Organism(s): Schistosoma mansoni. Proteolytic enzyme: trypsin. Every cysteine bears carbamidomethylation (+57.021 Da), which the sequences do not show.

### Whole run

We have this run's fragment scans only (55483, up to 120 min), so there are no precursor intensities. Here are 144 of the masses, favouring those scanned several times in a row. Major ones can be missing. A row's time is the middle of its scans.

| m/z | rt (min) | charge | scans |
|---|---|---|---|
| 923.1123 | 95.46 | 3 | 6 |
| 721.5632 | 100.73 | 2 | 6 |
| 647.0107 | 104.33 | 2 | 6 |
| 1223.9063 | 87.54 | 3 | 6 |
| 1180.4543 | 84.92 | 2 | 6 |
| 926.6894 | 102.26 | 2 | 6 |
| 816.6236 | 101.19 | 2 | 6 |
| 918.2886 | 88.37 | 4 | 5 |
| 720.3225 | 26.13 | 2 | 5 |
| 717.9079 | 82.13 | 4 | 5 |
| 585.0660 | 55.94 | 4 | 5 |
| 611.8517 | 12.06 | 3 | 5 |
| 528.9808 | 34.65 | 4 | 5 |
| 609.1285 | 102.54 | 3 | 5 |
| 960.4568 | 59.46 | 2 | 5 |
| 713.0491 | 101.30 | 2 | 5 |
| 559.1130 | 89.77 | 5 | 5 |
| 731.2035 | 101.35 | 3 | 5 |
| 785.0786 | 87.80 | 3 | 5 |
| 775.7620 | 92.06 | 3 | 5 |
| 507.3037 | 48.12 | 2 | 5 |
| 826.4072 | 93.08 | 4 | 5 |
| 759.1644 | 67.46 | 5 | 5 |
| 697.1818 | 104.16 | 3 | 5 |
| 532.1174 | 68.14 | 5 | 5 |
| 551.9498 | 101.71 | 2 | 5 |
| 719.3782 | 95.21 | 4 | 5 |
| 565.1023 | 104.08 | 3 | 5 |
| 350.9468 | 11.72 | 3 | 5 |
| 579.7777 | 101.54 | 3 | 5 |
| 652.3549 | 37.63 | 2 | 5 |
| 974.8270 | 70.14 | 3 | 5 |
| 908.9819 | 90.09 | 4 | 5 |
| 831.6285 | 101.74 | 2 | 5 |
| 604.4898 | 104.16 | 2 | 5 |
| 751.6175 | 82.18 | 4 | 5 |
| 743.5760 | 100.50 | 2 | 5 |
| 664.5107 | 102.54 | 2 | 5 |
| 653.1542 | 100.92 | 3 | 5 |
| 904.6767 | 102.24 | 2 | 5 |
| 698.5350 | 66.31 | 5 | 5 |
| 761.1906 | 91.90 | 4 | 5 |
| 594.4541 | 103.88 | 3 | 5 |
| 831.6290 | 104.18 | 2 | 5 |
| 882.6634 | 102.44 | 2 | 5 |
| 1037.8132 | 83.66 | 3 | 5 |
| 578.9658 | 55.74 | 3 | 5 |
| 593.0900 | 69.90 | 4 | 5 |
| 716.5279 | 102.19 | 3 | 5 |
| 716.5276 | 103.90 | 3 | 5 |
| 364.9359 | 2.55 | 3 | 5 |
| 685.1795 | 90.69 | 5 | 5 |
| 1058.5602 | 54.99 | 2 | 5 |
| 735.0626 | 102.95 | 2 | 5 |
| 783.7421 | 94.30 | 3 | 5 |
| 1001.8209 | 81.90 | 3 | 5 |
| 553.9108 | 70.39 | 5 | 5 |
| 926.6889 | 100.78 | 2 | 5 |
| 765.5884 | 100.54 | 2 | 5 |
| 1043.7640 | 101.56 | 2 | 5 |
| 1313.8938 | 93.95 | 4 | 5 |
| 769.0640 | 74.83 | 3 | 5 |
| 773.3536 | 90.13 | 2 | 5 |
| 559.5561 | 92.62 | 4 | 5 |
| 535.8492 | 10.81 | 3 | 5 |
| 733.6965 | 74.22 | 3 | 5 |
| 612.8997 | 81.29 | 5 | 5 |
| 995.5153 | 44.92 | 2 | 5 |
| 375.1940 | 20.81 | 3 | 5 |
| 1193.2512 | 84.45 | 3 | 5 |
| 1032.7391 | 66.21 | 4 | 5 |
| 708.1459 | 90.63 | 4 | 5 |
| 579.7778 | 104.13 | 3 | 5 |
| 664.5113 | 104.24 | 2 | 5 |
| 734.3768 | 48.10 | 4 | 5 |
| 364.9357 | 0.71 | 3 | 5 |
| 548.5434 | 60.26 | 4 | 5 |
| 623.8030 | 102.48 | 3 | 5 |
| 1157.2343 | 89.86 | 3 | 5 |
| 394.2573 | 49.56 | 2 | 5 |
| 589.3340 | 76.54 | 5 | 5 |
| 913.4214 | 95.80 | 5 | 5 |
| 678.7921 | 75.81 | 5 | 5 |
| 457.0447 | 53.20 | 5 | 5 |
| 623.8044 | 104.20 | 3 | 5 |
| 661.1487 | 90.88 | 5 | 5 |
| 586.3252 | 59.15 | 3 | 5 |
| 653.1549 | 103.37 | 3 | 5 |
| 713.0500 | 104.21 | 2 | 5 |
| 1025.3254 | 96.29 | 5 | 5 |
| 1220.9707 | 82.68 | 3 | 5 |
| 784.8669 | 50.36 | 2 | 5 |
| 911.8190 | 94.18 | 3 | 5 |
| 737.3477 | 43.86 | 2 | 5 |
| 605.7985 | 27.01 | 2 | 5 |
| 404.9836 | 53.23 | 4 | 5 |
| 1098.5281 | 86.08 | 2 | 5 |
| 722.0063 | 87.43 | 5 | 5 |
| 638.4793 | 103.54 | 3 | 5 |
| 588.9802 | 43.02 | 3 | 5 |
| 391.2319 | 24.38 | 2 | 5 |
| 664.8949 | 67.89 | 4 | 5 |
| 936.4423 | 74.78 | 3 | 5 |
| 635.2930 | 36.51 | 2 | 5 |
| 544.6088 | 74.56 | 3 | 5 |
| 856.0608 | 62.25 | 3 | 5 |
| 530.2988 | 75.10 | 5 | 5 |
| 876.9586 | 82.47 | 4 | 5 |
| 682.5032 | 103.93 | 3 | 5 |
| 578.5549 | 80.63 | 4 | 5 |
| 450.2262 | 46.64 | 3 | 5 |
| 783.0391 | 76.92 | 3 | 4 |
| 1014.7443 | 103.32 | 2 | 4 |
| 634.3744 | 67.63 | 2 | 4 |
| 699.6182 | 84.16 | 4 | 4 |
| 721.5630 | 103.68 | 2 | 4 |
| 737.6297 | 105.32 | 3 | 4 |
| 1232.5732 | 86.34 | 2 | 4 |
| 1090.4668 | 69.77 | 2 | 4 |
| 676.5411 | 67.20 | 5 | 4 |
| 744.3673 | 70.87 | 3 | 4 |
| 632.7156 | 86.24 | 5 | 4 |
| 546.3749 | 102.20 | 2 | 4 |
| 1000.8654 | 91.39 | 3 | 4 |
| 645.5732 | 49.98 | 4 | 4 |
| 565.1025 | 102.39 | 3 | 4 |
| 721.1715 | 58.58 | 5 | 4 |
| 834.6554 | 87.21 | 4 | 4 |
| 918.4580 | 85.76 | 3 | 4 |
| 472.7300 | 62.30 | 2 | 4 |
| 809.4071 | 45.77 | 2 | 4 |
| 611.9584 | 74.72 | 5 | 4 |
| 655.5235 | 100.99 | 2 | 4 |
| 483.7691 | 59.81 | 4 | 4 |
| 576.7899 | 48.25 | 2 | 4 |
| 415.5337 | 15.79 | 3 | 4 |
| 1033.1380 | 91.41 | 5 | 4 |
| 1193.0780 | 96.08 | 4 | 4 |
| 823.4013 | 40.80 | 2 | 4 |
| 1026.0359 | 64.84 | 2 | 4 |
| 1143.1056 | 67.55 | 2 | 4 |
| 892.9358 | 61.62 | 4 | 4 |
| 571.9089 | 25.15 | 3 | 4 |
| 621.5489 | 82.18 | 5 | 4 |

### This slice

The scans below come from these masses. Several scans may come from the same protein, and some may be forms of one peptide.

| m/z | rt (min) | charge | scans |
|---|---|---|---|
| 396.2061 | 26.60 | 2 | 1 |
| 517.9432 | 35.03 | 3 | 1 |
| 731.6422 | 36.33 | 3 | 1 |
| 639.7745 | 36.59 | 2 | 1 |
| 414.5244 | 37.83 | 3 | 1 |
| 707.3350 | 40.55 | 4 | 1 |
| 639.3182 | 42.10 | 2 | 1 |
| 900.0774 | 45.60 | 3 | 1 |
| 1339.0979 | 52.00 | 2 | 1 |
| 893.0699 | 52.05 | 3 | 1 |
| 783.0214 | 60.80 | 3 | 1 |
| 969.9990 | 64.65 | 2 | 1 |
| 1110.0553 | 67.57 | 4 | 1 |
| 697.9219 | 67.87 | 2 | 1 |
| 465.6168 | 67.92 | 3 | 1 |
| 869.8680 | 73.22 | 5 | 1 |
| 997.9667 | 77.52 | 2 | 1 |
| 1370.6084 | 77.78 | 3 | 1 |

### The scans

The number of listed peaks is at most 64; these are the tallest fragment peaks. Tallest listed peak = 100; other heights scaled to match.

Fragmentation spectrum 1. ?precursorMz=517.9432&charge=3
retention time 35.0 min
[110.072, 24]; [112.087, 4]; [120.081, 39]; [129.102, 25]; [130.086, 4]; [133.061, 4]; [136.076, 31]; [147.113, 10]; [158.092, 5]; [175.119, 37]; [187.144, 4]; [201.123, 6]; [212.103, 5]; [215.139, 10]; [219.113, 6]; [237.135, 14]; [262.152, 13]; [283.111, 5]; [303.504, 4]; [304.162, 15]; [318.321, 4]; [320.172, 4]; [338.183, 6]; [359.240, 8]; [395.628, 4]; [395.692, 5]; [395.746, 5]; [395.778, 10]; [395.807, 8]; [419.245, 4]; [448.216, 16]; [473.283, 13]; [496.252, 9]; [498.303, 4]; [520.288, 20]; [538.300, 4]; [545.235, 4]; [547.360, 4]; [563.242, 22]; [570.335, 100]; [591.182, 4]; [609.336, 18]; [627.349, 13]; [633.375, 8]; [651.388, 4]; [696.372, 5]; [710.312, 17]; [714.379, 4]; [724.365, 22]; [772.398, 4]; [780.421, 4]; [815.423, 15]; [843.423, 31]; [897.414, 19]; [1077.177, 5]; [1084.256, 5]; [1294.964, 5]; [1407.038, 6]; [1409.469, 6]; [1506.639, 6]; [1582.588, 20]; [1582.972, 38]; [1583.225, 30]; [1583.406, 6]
Fragment ions: 110.072 (immonium H); 112.087 (immonium R-17); 158.092 (y1-17); 175.119 (y1); 237.135 (b2); 320.172 (b3-18); 338.183 (b3); 359.240 (y3); 419.245 (b4-18); 473.283 (y4); 520.288 (b5-18); 538.300 (b5); 570.335 (y5); 633.375 (b6-18); 651.388 (b6); 772.398 (y7); 780.421 (b7)
Shortlist:
* VHTVTLESDPNLAR (confident)
Protein: Putative arsenite-resistance protein 2 (A0A3Q0KRJ7)
Likely also present: VRELESEFDGESR/3 at m/z 518.25, with 262.152 (y2); 448.216 (y4); 498.303 (b4); 563.242 (y5); 627.349 (b5); 710.312 (y6); 714.379 (b6); 843.423 (b7)

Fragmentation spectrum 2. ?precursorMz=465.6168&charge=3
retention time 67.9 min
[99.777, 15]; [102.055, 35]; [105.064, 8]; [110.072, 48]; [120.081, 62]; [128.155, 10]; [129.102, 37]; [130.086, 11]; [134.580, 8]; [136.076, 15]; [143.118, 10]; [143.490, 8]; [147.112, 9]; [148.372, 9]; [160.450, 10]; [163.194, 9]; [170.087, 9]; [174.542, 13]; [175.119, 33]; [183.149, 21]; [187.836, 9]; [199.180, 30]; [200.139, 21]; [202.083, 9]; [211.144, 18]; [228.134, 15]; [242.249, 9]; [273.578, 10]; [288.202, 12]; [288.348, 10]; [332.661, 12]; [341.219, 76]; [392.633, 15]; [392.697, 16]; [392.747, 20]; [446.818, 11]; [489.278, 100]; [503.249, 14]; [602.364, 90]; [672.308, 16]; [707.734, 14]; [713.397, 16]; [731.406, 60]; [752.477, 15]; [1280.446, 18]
Fragment ions: 102.055 (immonium E); 175.119 (y1); 183.149 (internal-LP-28); 199.180 (a2); 200.139 (internal-IN-28); 202.083 (internal-SN); 211.144 (internal-LP); 228.134 (internal-IN); 288.202 (y2); 341.219 (b3); 489.278 (y4); 602.364 (y5); 713.397 (y6-18); 731.406 (y6)
Shortlist:
* LINLPLELSNIR (confident)
Protein: Ig-like domain-containing protein (A0A5K4F4X5)

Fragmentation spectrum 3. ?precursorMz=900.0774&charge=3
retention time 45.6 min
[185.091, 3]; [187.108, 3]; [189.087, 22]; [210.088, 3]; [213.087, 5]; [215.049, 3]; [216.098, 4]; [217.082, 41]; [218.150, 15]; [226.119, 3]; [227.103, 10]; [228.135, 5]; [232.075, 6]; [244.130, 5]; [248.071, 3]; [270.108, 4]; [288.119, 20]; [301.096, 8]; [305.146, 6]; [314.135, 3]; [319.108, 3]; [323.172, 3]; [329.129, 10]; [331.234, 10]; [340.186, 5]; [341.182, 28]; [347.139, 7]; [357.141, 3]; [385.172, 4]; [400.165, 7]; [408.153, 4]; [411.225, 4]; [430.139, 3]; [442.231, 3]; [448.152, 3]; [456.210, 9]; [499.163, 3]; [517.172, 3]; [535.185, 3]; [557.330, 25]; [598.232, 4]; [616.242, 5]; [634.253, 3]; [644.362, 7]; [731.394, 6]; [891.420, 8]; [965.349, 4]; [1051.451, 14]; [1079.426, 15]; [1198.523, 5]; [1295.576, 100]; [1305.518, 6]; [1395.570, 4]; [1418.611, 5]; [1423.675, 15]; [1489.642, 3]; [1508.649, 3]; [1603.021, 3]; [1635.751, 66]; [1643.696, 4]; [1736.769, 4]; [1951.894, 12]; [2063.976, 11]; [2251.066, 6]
Fragment ions: 185.091 (internal-SP); 187.108 (internal-SV); 189.087 (a2); 213.087 (internal-PD); 216.098 (internal-NT); 217.082 (b2); 218.150 (y2); 227.103 (internal-PE); 228.135 (internal-LN); 232.075 (internal-AC); 244.130 (internal-DK); 248.071 (internal-CS); 270.108 (b3-18); 288.119 (b3); 301.096 (internal-ACS-18); 314.135 (internal-TPD); 319.108 (internal-ACS); 329.129 (internal-CSV-18); 331.234 (y3); 340.186 (internal-PEI); 341.182 (internal-PDK); 347.139 (internal-CSV); 411.225 (internal-PEIA); 430.139 (b4-18); 442.231 (internal-TPDK); 448.152 (b4); 517.172 (b5-18); 535.185 (b5); 557.330 (y5); 616.242 (b6-18); 634.253 (b6); 644.362 (y6); 731.394 (y7); 891.420 (y8); 1051.451 (y9); 1198.523 (y10); 1295.576 (y11); 1423.675 (y12); 1635.751 (y14); 1951.894 (y17); 2251.066 (y20)
Shortlist:
* SEACSVLNTTPDKPFCCSSPEIAK (confident)
Protein: 6-phosphogluconate dehydrogenase, decarboxylating (A0A5K4F8U0)

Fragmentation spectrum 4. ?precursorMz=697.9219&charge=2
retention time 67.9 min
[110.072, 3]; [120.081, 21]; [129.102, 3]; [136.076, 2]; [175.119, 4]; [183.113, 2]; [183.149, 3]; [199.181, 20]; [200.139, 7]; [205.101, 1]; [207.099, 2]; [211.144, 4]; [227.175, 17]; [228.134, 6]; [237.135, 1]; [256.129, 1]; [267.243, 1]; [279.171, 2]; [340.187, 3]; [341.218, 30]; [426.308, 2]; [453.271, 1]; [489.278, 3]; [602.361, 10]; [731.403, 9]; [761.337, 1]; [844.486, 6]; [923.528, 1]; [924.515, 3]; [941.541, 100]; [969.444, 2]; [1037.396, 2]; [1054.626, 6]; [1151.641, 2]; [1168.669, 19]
The same neutral mass as scan 2, at another charge and at about the same time. The peaks in common include that scan's b3, y1, y4, y5 and y6.
Fragment ions: 175.119 (y1); 183.149 (internal-LP-28); 199.181 (a2); 200.139 (internal-IN-28); 211.144 (internal-LP); 227.175 (b2); 228.134 (internal-IN); 340.187 (internal-PLE); 341.218 (b3); 453.271 (internal-LPLE); 489.278 (y4); 602.361 (y5); 731.403 (y6); 844.486 (y7); 923.528 (y8-18); 924.515 (y8-17); 941.541 (y8); 1054.626 (y9); 1151.641 (y10-17); 1168.669 (y10)
Shortlist:
* LINLPLELSNIR (confident)
Protein: Ig-like domain-containing protein (A0A5K4F4X5)

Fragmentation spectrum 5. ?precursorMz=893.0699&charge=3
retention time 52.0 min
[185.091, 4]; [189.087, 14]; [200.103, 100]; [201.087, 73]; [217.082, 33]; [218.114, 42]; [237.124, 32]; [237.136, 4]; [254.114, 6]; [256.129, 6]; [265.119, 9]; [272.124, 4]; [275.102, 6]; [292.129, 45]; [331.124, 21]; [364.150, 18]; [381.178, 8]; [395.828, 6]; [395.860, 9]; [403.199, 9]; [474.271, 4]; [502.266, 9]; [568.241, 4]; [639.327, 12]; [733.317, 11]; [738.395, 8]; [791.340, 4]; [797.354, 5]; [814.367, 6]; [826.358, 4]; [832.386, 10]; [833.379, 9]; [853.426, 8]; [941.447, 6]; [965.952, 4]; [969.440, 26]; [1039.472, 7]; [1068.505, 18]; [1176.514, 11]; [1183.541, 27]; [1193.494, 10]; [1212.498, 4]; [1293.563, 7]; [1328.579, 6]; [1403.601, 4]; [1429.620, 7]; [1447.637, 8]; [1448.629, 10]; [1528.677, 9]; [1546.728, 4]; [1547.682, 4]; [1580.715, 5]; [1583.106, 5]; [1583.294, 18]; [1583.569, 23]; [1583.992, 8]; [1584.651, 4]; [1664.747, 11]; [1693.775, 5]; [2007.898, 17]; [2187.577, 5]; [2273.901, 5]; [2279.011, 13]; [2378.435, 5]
Fragment ions: 189.087 (a2); 200.103 (y2-18); 201.087 (y2-17); 217.082 (b2); 218.114 (y2); 237.124 (internal-TY-28); 237.136 (internal-VH); 256.129 (internal-PGT); 265.119 (internal-TY); 292.129 (internal-YQ); 331.124 (b3); 364.150 (y3-17); 381.178 (y3); 403.199 (internal-PGTF); 502.266 (internal-PGTFV); 568.241 (b6-18); 639.327 (internal-PGTFVH); 733.317 (b7); 814.367 (b8-18); 832.386 (b8); 941.447 (a9); 969.440 (b9); 1068.505 (b10); 1183.541 (b11); 1664.747 (b15); 2007.898 (b20); 2279.011 (b23-18)
Shortlist:
* TDNPGTFVHVDWTGHGGSAASTTYQA (fairly confident)
Protein: 6-phosphogluconate dehydrogenase, decarboxylating (A0A5K4F8U0)

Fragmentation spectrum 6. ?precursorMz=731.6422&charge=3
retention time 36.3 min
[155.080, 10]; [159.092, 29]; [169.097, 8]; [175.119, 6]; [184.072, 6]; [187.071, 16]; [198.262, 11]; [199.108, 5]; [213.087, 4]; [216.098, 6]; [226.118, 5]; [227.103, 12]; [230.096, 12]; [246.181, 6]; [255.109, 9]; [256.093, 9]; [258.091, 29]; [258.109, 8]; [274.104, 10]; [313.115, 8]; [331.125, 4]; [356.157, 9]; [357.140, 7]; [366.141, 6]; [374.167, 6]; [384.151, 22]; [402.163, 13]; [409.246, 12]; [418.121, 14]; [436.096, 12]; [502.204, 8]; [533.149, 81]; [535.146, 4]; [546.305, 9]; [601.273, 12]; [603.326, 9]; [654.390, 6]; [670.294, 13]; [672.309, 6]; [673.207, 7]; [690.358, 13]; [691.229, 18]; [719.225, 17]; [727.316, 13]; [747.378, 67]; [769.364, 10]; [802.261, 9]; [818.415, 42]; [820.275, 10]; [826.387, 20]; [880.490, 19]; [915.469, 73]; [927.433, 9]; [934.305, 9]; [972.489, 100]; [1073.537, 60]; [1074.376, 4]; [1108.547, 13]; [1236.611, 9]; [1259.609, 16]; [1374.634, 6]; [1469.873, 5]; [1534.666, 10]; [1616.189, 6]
Fragment ions: 155.080 (internal-GP); 159.092 (immonium W); 169.097 (internal-PA); 187.071 (internal-GE); 199.108 (internal-EP-28); 216.098 (b3); 226.118 (internal-GPA); 227.103 (internal-EP); 230.096 (internal-PC-28); 246.181 (y2); 255.109 (b4-18); 256.093 (internal-SGE-18); 258.091 (internal-PC); 274.104 (internal-SGE); 331.125 (internal-GSGE); 374.167 (a5); 384.151 (b5-18); 402.163 (b5); 409.246 (y3); 418.121 (internal-PCC); 436.096 (internal-CCD); 533.149 (internal-PCCD); 546.305 (y4); 603.326 (y5); 690.358 (y6); 719.225 (internal-PCCDW); 747.378 (y7); 818.415 (y8); 820.275 (internal-PCCDWT); 915.469 (y9); 934.305 (b9); 972.489 (y10); 1073.537 (y11); 1259.609 (y12); 1374.634 (y13); 1534.666 (y14)
Shortlist:
* AGSGEPCCDWTGPAGSGHYVK (confident)
Protein: 6-phosphogluconate dehydrogenase, decarboxylating (A0A5K4F8U0)

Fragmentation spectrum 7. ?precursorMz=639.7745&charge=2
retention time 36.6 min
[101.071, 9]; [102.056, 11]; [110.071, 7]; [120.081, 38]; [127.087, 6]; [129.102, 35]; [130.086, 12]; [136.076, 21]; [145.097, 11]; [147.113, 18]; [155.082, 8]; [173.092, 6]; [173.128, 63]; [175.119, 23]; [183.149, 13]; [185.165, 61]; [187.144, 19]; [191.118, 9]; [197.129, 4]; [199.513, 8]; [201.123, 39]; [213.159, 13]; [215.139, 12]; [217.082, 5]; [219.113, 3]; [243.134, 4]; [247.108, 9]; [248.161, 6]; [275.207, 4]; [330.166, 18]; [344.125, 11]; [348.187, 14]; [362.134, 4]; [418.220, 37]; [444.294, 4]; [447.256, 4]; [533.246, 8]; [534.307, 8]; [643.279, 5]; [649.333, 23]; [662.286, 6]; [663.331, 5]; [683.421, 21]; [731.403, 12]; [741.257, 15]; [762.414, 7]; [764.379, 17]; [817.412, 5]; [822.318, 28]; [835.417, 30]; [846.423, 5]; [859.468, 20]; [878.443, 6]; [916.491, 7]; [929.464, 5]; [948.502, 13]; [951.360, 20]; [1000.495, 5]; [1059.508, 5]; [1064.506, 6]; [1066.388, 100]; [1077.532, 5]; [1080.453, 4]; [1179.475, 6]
Fragment ions: 102.056 (immonium E); 175.119 (y1); 185.165 (a2); 213.159 (b2); 418.220 (y3); 533.246 (y4); 662.286 (y5); 822.318 (y6); 951.360 (y7); 1066.388 (y8); 1179.475 (y9)
Shortlist:
* VIDECEDGWR (confident)
Protein: 6-phosphogluconate dehydrogenase, decarboxylating (A0A5K4F8U0)

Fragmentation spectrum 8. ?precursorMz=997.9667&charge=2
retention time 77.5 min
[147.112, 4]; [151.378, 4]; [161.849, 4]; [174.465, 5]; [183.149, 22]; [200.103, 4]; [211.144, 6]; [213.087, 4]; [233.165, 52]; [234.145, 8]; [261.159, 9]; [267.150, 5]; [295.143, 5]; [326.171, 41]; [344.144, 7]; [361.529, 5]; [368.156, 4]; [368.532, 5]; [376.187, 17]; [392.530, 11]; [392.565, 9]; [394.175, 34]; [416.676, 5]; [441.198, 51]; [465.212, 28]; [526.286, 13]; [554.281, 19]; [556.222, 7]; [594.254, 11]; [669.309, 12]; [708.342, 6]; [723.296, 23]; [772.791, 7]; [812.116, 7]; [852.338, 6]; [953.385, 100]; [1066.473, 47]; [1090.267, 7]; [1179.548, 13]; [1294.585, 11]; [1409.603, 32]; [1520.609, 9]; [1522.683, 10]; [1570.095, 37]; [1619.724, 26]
Fragment ions: 147.112 (y1); 183.149 (internal-PL-28); 211.144 (internal-PL); 213.087 (internal-DP); 233.165 (a2); 234.145 (y2); 261.159 (b2); 326.171 (internal-LDP); 344.144 (internal-LDD); 376.187 (b3); 394.175 (y3); 441.198 (internal-DPLD); 465.212 (y4); 554.281 (internal-PLDDL); 594.254 (y5); 723.296 (y6); 852.338 (y7); 953.385 (y8); 1066.473 (y9); 1179.548 (y10); 1294.585 (y11); 1409.603 (y12); 1522.683 (y13); 1619.724 (y14)
Shortlist:
* FLDPLDDLITEEEACSK (confident)
Protein: Putative arsenite-resistance protein 2 (A0A3Q0KRJ7)

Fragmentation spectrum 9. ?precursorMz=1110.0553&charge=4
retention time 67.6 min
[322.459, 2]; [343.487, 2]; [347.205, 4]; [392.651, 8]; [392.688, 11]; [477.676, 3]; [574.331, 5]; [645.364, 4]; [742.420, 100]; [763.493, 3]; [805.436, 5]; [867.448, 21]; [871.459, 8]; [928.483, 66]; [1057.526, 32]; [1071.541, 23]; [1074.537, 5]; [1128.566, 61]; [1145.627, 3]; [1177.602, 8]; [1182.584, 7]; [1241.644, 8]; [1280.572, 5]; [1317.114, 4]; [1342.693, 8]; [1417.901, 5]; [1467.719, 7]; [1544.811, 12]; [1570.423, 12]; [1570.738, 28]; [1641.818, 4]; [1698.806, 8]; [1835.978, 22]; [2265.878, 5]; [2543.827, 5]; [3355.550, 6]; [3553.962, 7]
Fragment ions: -
Shortlist: unidentified

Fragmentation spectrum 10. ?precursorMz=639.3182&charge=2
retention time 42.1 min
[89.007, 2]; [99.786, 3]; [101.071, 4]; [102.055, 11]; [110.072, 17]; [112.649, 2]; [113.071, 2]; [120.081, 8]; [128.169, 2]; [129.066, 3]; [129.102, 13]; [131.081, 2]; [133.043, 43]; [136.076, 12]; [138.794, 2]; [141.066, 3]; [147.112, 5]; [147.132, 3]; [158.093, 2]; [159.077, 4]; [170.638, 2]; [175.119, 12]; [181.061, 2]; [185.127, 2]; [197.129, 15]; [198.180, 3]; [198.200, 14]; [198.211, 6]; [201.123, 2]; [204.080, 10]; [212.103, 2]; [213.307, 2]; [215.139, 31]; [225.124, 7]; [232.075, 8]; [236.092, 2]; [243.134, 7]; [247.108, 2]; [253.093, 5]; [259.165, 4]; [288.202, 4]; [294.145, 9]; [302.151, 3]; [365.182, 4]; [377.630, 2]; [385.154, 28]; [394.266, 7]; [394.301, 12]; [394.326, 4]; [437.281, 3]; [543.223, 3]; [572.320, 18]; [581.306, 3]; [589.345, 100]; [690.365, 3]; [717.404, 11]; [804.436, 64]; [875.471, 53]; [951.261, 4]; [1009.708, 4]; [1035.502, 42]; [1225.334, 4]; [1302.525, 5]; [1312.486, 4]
Fragment ions: 101.071 (immonium Q); 102.055 (a1); 120.081 (immonium F); 131.081 (internal-AS-28); 133.043 (immonium C(cam)); 141.066 (internal-AS-18); 158.093 (y1-17); 159.077 (internal-AS); 175.119 (y1); 204.080 (internal-CA-28); 215.139 (a2); 225.124 (b2-18); 232.075 (internal-CA); 243.134 (b2); 288.202 (y2); 302.151 (internal-PGF); 385.154 (b3-18); 543.223 (b5-18); 572.320 (y5-17); 589.345 (y5); 717.404 (y6); 804.436 (y7); 875.471 (y8); 1035.502 (y9)
Shortlist:
* ELCASQPGFIR (confident)
Protein: Putative arsenite-resistance protein 2 (A0A3Q0KRJ7)

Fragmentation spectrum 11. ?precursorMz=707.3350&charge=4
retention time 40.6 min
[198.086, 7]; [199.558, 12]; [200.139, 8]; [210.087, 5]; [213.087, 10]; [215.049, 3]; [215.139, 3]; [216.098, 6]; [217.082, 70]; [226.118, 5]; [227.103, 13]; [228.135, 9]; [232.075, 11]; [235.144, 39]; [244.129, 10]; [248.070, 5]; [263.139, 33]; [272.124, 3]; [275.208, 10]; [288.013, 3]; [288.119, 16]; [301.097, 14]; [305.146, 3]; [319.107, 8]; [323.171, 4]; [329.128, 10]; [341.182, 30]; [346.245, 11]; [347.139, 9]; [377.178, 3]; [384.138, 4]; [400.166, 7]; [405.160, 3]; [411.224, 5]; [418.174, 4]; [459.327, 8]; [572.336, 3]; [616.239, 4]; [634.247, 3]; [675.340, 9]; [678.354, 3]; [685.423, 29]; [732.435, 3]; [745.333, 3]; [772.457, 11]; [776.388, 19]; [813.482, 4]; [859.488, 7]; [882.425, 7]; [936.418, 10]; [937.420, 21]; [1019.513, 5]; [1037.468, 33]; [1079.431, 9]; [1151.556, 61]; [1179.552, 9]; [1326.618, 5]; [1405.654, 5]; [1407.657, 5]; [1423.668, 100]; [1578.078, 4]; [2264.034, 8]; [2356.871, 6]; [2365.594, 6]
Relative to scan 3, this peptide measures about 128.10 Da heavier. The peaks in common include that scan's b2, b3 and b6. Shifted by that mass: that scan's y2 to 346.245 (y3 here), y3 to 459.327 (y4 here), y5 to 685.423 (y6 here), y6 to 772.457 (y7 here), y7 to 859.488 (y8 here).
Fragment ions: 217.082 (b2); 272.124 (internal-SSP); 275.208 (y2); 288.119 (b3); 301.097 (internal-ACS-18); 319.107 (internal-ACS); 329.128 (internal-CSV-18); 341.182 (internal-PDK); 346.245 (y3); 347.139 (internal-CSV); 405.160 (internal-PFC); 411.224 (internal-PEIA); 418.174 (internal-ACSV); 459.327 (y4); 616.239 (b6-18); 634.247 (b6); 685.423 (y6); 745.333 (internal-PDKPFC); 772.457 (y7); 776.388 (y13^2); 859.488 (y8); 882.425 (y15^2); 1019.513 (y9); 1179.552 (y10); 1326.618 (y11); 1405.654 (y12-18); 1423.668 (y12)
Shortlist:
* SEACSVLNTTPDKPFCCSSPEIAKK (confident)
Protein: 6-phosphogluconate dehydrogenase, decarboxylating (A0A5K4F8U0)

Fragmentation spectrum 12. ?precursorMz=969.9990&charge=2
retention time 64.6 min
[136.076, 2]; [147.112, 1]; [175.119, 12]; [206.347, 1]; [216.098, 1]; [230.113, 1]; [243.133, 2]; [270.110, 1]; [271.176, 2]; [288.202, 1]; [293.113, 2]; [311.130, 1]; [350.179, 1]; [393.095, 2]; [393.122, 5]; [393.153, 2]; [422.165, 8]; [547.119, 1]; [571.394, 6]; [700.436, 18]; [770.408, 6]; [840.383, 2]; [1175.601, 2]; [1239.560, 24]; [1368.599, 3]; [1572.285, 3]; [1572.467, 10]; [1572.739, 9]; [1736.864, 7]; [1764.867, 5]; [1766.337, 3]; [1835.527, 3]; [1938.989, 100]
Fragment ions: -
Shortlist: no peptide assigned

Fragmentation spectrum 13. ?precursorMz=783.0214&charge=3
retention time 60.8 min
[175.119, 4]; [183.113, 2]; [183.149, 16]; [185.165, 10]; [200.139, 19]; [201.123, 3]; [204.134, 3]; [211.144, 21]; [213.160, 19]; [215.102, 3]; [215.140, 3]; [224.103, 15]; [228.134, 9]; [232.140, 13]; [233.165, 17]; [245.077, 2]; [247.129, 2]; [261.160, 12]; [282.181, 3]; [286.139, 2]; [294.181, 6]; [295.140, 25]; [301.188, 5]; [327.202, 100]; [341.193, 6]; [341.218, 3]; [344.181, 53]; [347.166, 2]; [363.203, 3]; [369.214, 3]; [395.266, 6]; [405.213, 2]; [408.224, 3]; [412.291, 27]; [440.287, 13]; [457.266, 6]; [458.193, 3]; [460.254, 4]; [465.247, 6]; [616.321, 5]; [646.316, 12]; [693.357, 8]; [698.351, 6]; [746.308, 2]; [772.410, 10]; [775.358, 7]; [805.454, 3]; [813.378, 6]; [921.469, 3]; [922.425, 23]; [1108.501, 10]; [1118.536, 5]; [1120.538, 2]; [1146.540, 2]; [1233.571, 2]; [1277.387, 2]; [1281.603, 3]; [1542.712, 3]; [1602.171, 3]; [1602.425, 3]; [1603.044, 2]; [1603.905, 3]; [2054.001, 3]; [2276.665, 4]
Fragment ions: 233.165 (a2); 261.160 (b2); 294.181 (y2); 405.213 (y3-18); 698.351 (y5); 813.378 (y6); 1146.540 (y9); 1233.571 (y10)
Shortlist:
* IFAYCDTDKSGYIDFQEFK (fairly confident)
Protein: EF-hand domain-containing protein (A0A5K4FCW1)

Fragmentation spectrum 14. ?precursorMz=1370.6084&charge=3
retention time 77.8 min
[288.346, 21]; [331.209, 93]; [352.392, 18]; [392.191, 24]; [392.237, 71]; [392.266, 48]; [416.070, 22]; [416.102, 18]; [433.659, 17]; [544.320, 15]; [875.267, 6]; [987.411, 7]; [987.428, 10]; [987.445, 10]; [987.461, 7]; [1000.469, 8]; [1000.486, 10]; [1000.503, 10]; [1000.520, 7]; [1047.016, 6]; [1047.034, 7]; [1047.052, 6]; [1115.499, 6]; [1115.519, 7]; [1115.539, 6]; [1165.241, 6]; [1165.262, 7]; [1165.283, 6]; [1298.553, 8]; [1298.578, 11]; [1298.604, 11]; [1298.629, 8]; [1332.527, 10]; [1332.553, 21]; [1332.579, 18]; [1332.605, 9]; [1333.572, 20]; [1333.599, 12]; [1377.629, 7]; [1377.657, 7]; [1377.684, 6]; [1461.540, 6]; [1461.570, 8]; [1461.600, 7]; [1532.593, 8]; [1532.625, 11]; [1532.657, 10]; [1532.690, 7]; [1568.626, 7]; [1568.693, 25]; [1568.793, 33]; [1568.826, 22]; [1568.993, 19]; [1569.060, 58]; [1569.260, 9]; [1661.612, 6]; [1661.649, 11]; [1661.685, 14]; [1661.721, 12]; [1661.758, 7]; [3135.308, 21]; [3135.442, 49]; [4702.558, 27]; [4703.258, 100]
Fragment ions: 331.209 (y3); 544.320 (y5); 1000.486 (y9); 1115.519 (y10); 1332.579 (y12); 1333.572 (y12+i); 1461.600 (y13); 1532.657 (y14); 1661.685 (y15)
Shortlist:
* NLTDYLVDEGGSEEEALIAETQAEAEGCDNNNNNVVGR (tentative)
Protein: Putative arsenite-resistance protein 2 (A0A3Q0KRJ7), if the peptide is right

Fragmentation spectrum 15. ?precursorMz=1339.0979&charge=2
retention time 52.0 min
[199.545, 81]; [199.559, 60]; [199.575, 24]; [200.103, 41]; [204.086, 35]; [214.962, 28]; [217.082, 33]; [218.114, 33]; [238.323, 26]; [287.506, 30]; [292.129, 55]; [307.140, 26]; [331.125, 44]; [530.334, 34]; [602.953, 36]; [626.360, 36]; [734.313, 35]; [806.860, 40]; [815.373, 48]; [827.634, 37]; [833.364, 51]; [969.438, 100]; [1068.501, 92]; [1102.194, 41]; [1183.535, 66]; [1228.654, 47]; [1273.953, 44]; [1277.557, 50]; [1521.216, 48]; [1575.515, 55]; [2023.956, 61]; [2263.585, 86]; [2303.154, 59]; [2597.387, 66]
The same neutral mass as scan 5, in a different charge state and at about the same time. The peaks in common include scan 5's b2, b3, b9, b10, b11 and y2.
Fragment ions: 200.103 (y2-18); 217.082 (b2); 218.114 (y2); 331.125 (b3); 969.438 (b9); 1068.501 (b10); 1183.535 (b11)
Shortlist:
* TDNPGTFVHVDWTGHGGSAASTTYQA (tentative)
Protein: 6-phosphogluconate dehydrogenase, decarboxylating (A0A5K4F8U0), if the peptide is right

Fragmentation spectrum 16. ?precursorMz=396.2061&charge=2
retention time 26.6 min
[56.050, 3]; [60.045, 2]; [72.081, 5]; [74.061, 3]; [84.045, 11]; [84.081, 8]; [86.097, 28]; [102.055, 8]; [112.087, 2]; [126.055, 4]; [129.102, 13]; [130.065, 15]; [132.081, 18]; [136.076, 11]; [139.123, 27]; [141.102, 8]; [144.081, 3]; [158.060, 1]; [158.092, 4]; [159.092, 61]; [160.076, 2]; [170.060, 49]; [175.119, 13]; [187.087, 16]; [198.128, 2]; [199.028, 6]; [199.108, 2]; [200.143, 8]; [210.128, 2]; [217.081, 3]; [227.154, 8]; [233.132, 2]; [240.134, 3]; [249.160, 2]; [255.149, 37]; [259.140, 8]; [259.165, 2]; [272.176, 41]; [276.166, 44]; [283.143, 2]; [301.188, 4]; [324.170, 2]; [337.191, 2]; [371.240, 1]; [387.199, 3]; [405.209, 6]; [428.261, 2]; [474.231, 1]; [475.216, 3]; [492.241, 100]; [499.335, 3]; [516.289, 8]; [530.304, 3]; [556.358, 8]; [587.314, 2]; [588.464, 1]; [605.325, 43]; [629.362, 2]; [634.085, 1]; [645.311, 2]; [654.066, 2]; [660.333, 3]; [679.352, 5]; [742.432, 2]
Fragment ions: -
Shortlist: none found

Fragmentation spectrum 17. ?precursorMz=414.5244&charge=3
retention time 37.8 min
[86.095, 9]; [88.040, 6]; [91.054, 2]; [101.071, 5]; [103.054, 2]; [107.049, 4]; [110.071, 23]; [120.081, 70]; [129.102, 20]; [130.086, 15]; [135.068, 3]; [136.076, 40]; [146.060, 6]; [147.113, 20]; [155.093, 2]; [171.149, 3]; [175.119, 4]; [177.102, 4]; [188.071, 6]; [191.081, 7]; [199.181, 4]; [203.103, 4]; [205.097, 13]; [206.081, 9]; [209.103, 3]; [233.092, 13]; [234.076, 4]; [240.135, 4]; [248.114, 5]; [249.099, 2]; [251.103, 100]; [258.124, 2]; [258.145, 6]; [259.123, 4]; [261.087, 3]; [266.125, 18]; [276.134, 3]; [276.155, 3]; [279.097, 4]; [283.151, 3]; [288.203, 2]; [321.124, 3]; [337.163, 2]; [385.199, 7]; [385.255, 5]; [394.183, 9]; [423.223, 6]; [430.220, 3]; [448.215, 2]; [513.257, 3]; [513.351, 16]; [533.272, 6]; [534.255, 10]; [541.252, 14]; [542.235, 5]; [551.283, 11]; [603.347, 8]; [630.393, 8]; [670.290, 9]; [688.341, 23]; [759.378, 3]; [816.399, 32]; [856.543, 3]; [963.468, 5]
Fragment ions: 88.040 (a1); 101.071 (immonium Q); 110.071 (immonium H); 120.081 (immonium F); 129.102 (y1-18); 130.086 (y1-17); 136.076 (immonium Y); 147.113 (y1); 177.102 (internal-FG-28); 205.097 (internal-FG); 209.103 (internal-AH); 251.103 (a2); 258.145 (y2-18); 261.087 (b2-18); 266.125 (internal-HQ); 276.134 (internal-QF); 276.155 (y2); 279.097 (b2); 337.163 (internal-AHQ); 394.183 (internal-GAHQ); 423.223 (y3); 533.272 (y4-18); 534.255 (y4-17); 542.235 (internal-HQFE); 551.283 (y4); 688.341 (y5); 759.378 (y6); 816.399 (y7); 963.468 (y8)
Shortlist:
* DYFGAHQFEK (confident)
Protein: 6-phosphogluconate dehydrogenase, decarboxylating (A0A5K4F8U0)

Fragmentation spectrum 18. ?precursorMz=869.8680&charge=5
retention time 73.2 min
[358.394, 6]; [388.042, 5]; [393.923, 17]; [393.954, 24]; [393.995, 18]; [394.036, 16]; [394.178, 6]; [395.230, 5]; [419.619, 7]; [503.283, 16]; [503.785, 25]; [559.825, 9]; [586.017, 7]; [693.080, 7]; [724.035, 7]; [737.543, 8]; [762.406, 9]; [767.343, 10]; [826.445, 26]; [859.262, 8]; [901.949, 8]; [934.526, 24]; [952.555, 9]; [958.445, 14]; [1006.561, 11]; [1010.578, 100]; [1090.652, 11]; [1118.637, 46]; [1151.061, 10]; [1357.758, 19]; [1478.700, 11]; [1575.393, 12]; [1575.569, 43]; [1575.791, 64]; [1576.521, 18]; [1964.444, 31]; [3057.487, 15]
Fragment ions: 395.230 (internal-PTPV); 503.283 (b10^2); 559.825 (b11^2); 934.526 (b9); 1010.578 (y9); 1090.652 (a11); 1118.637 (b11); 1357.758 (y12)
Shortlist:
* RVVSHGALNAIPTPVFSSALSFYDGIKCPHLPANLIQAQR (tentative)
Protein: 6-phosphogluconate dehydrogenase, decarboxylating (A0A5K4F8U0), if the peptide is right

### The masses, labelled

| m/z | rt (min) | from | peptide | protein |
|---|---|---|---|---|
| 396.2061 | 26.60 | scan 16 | unknown | - |
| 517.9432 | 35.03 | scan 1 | VHTVTLESDPNLAR | Putative arsenite-resistance protein 2 (A0A3Q0KRJ7) |
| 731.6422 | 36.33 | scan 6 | AGSGEPCCDWTGPAGSGHYVK | 6-phosphogluconate dehydrogenase, decarboxylating (A0A5K4F8U0) |
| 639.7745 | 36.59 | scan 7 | VIDECEDGWR | 6-phosphogluconate dehydrogenase, decarboxylating (A0A5K4F8U0) |
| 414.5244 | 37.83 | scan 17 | DYFGAHQFEK | 6-phosphogluconate dehydrogenase, decarboxylating (A0A5K4F8U0) |
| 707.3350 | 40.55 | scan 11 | SEACSVLNTTPDKPFCCSSPEIAKK | 6-phosphogluconate dehydrogenase, decarboxylating (A0A5K4F8U0) |
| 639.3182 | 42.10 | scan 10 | ELCASQPGFIR | Putative arsenite-resistance protein 2 (A0A3Q0KRJ7) |
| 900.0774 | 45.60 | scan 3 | SEACSVLNTTPDKPFCCSSPEIAK | 6-phosphogluconate dehydrogenase, decarboxylating (A0A5K4F8U0) |
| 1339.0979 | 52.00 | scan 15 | TDNPGTFVHVDWTGHGGSAASTTYQA (uncertain) | 6-phosphogluconate dehydrogenase, decarboxylating (A0A5K4F8U0), if the peptide is right |
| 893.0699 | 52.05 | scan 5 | TDNPGTFVHVDWTGHGGSAASTTYQA | 6-phosphogluconate dehydrogenase, decarboxylating (A0A5K4F8U0) |
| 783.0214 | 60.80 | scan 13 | IFAYCDTDKSGYIDFQEFK | EF-hand domain-containing protein (A0A5K4FCW1) |
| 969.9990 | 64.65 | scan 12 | unknown | - |
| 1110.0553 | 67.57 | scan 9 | unknown | - |
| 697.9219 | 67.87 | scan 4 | LINLPLELSNIR | Ig-like domain-containing protein (A0A5K4F4X5) |
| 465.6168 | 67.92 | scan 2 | LINLPLELSNIR | Ig-like domain-containing protein (A0A5K4F4X5) |
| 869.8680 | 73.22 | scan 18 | RVVSHGALNAIPTPVFSSALSFYDGIKCPHLPANLIQAQR (uncertain) | 6-phosphogluconate dehydrogenase, decarboxylating (A0A5K4F8U0), if the peptide is right |
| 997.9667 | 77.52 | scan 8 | FLDPLDDLITEEEACSK | Putative arsenite-resistance protein 2 (A0A3Q0KRJ7) |
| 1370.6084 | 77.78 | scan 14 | NLTDYLVDEGGSEEEALIAETQAEAEGCDNNNNNVVGR (uncertain) | Putative arsenite-resistance protein 2 (A0A3Q0KRJ7), if the peptide is right |

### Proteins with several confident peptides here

- Scans 1, 8 and 10: 3 peptides of Putative arsenite-resistance protein 2 (A0A3Q0KRJ7). These scans cover residues 115-131, 443-453 and 635-648 of its 1003 residues. Scan 14 may belong here too.
- Scans 3, 5, 6, 7, 11 and 17: 6 peptides of 6-phosphogluconate dehydrogenase, decarboxylating (A0A5K4F8U0). These scans cover residues 178-198, 312-336, 416-425 and 466-501 of its 501 residues. Scans 15 and 18 may belong here too.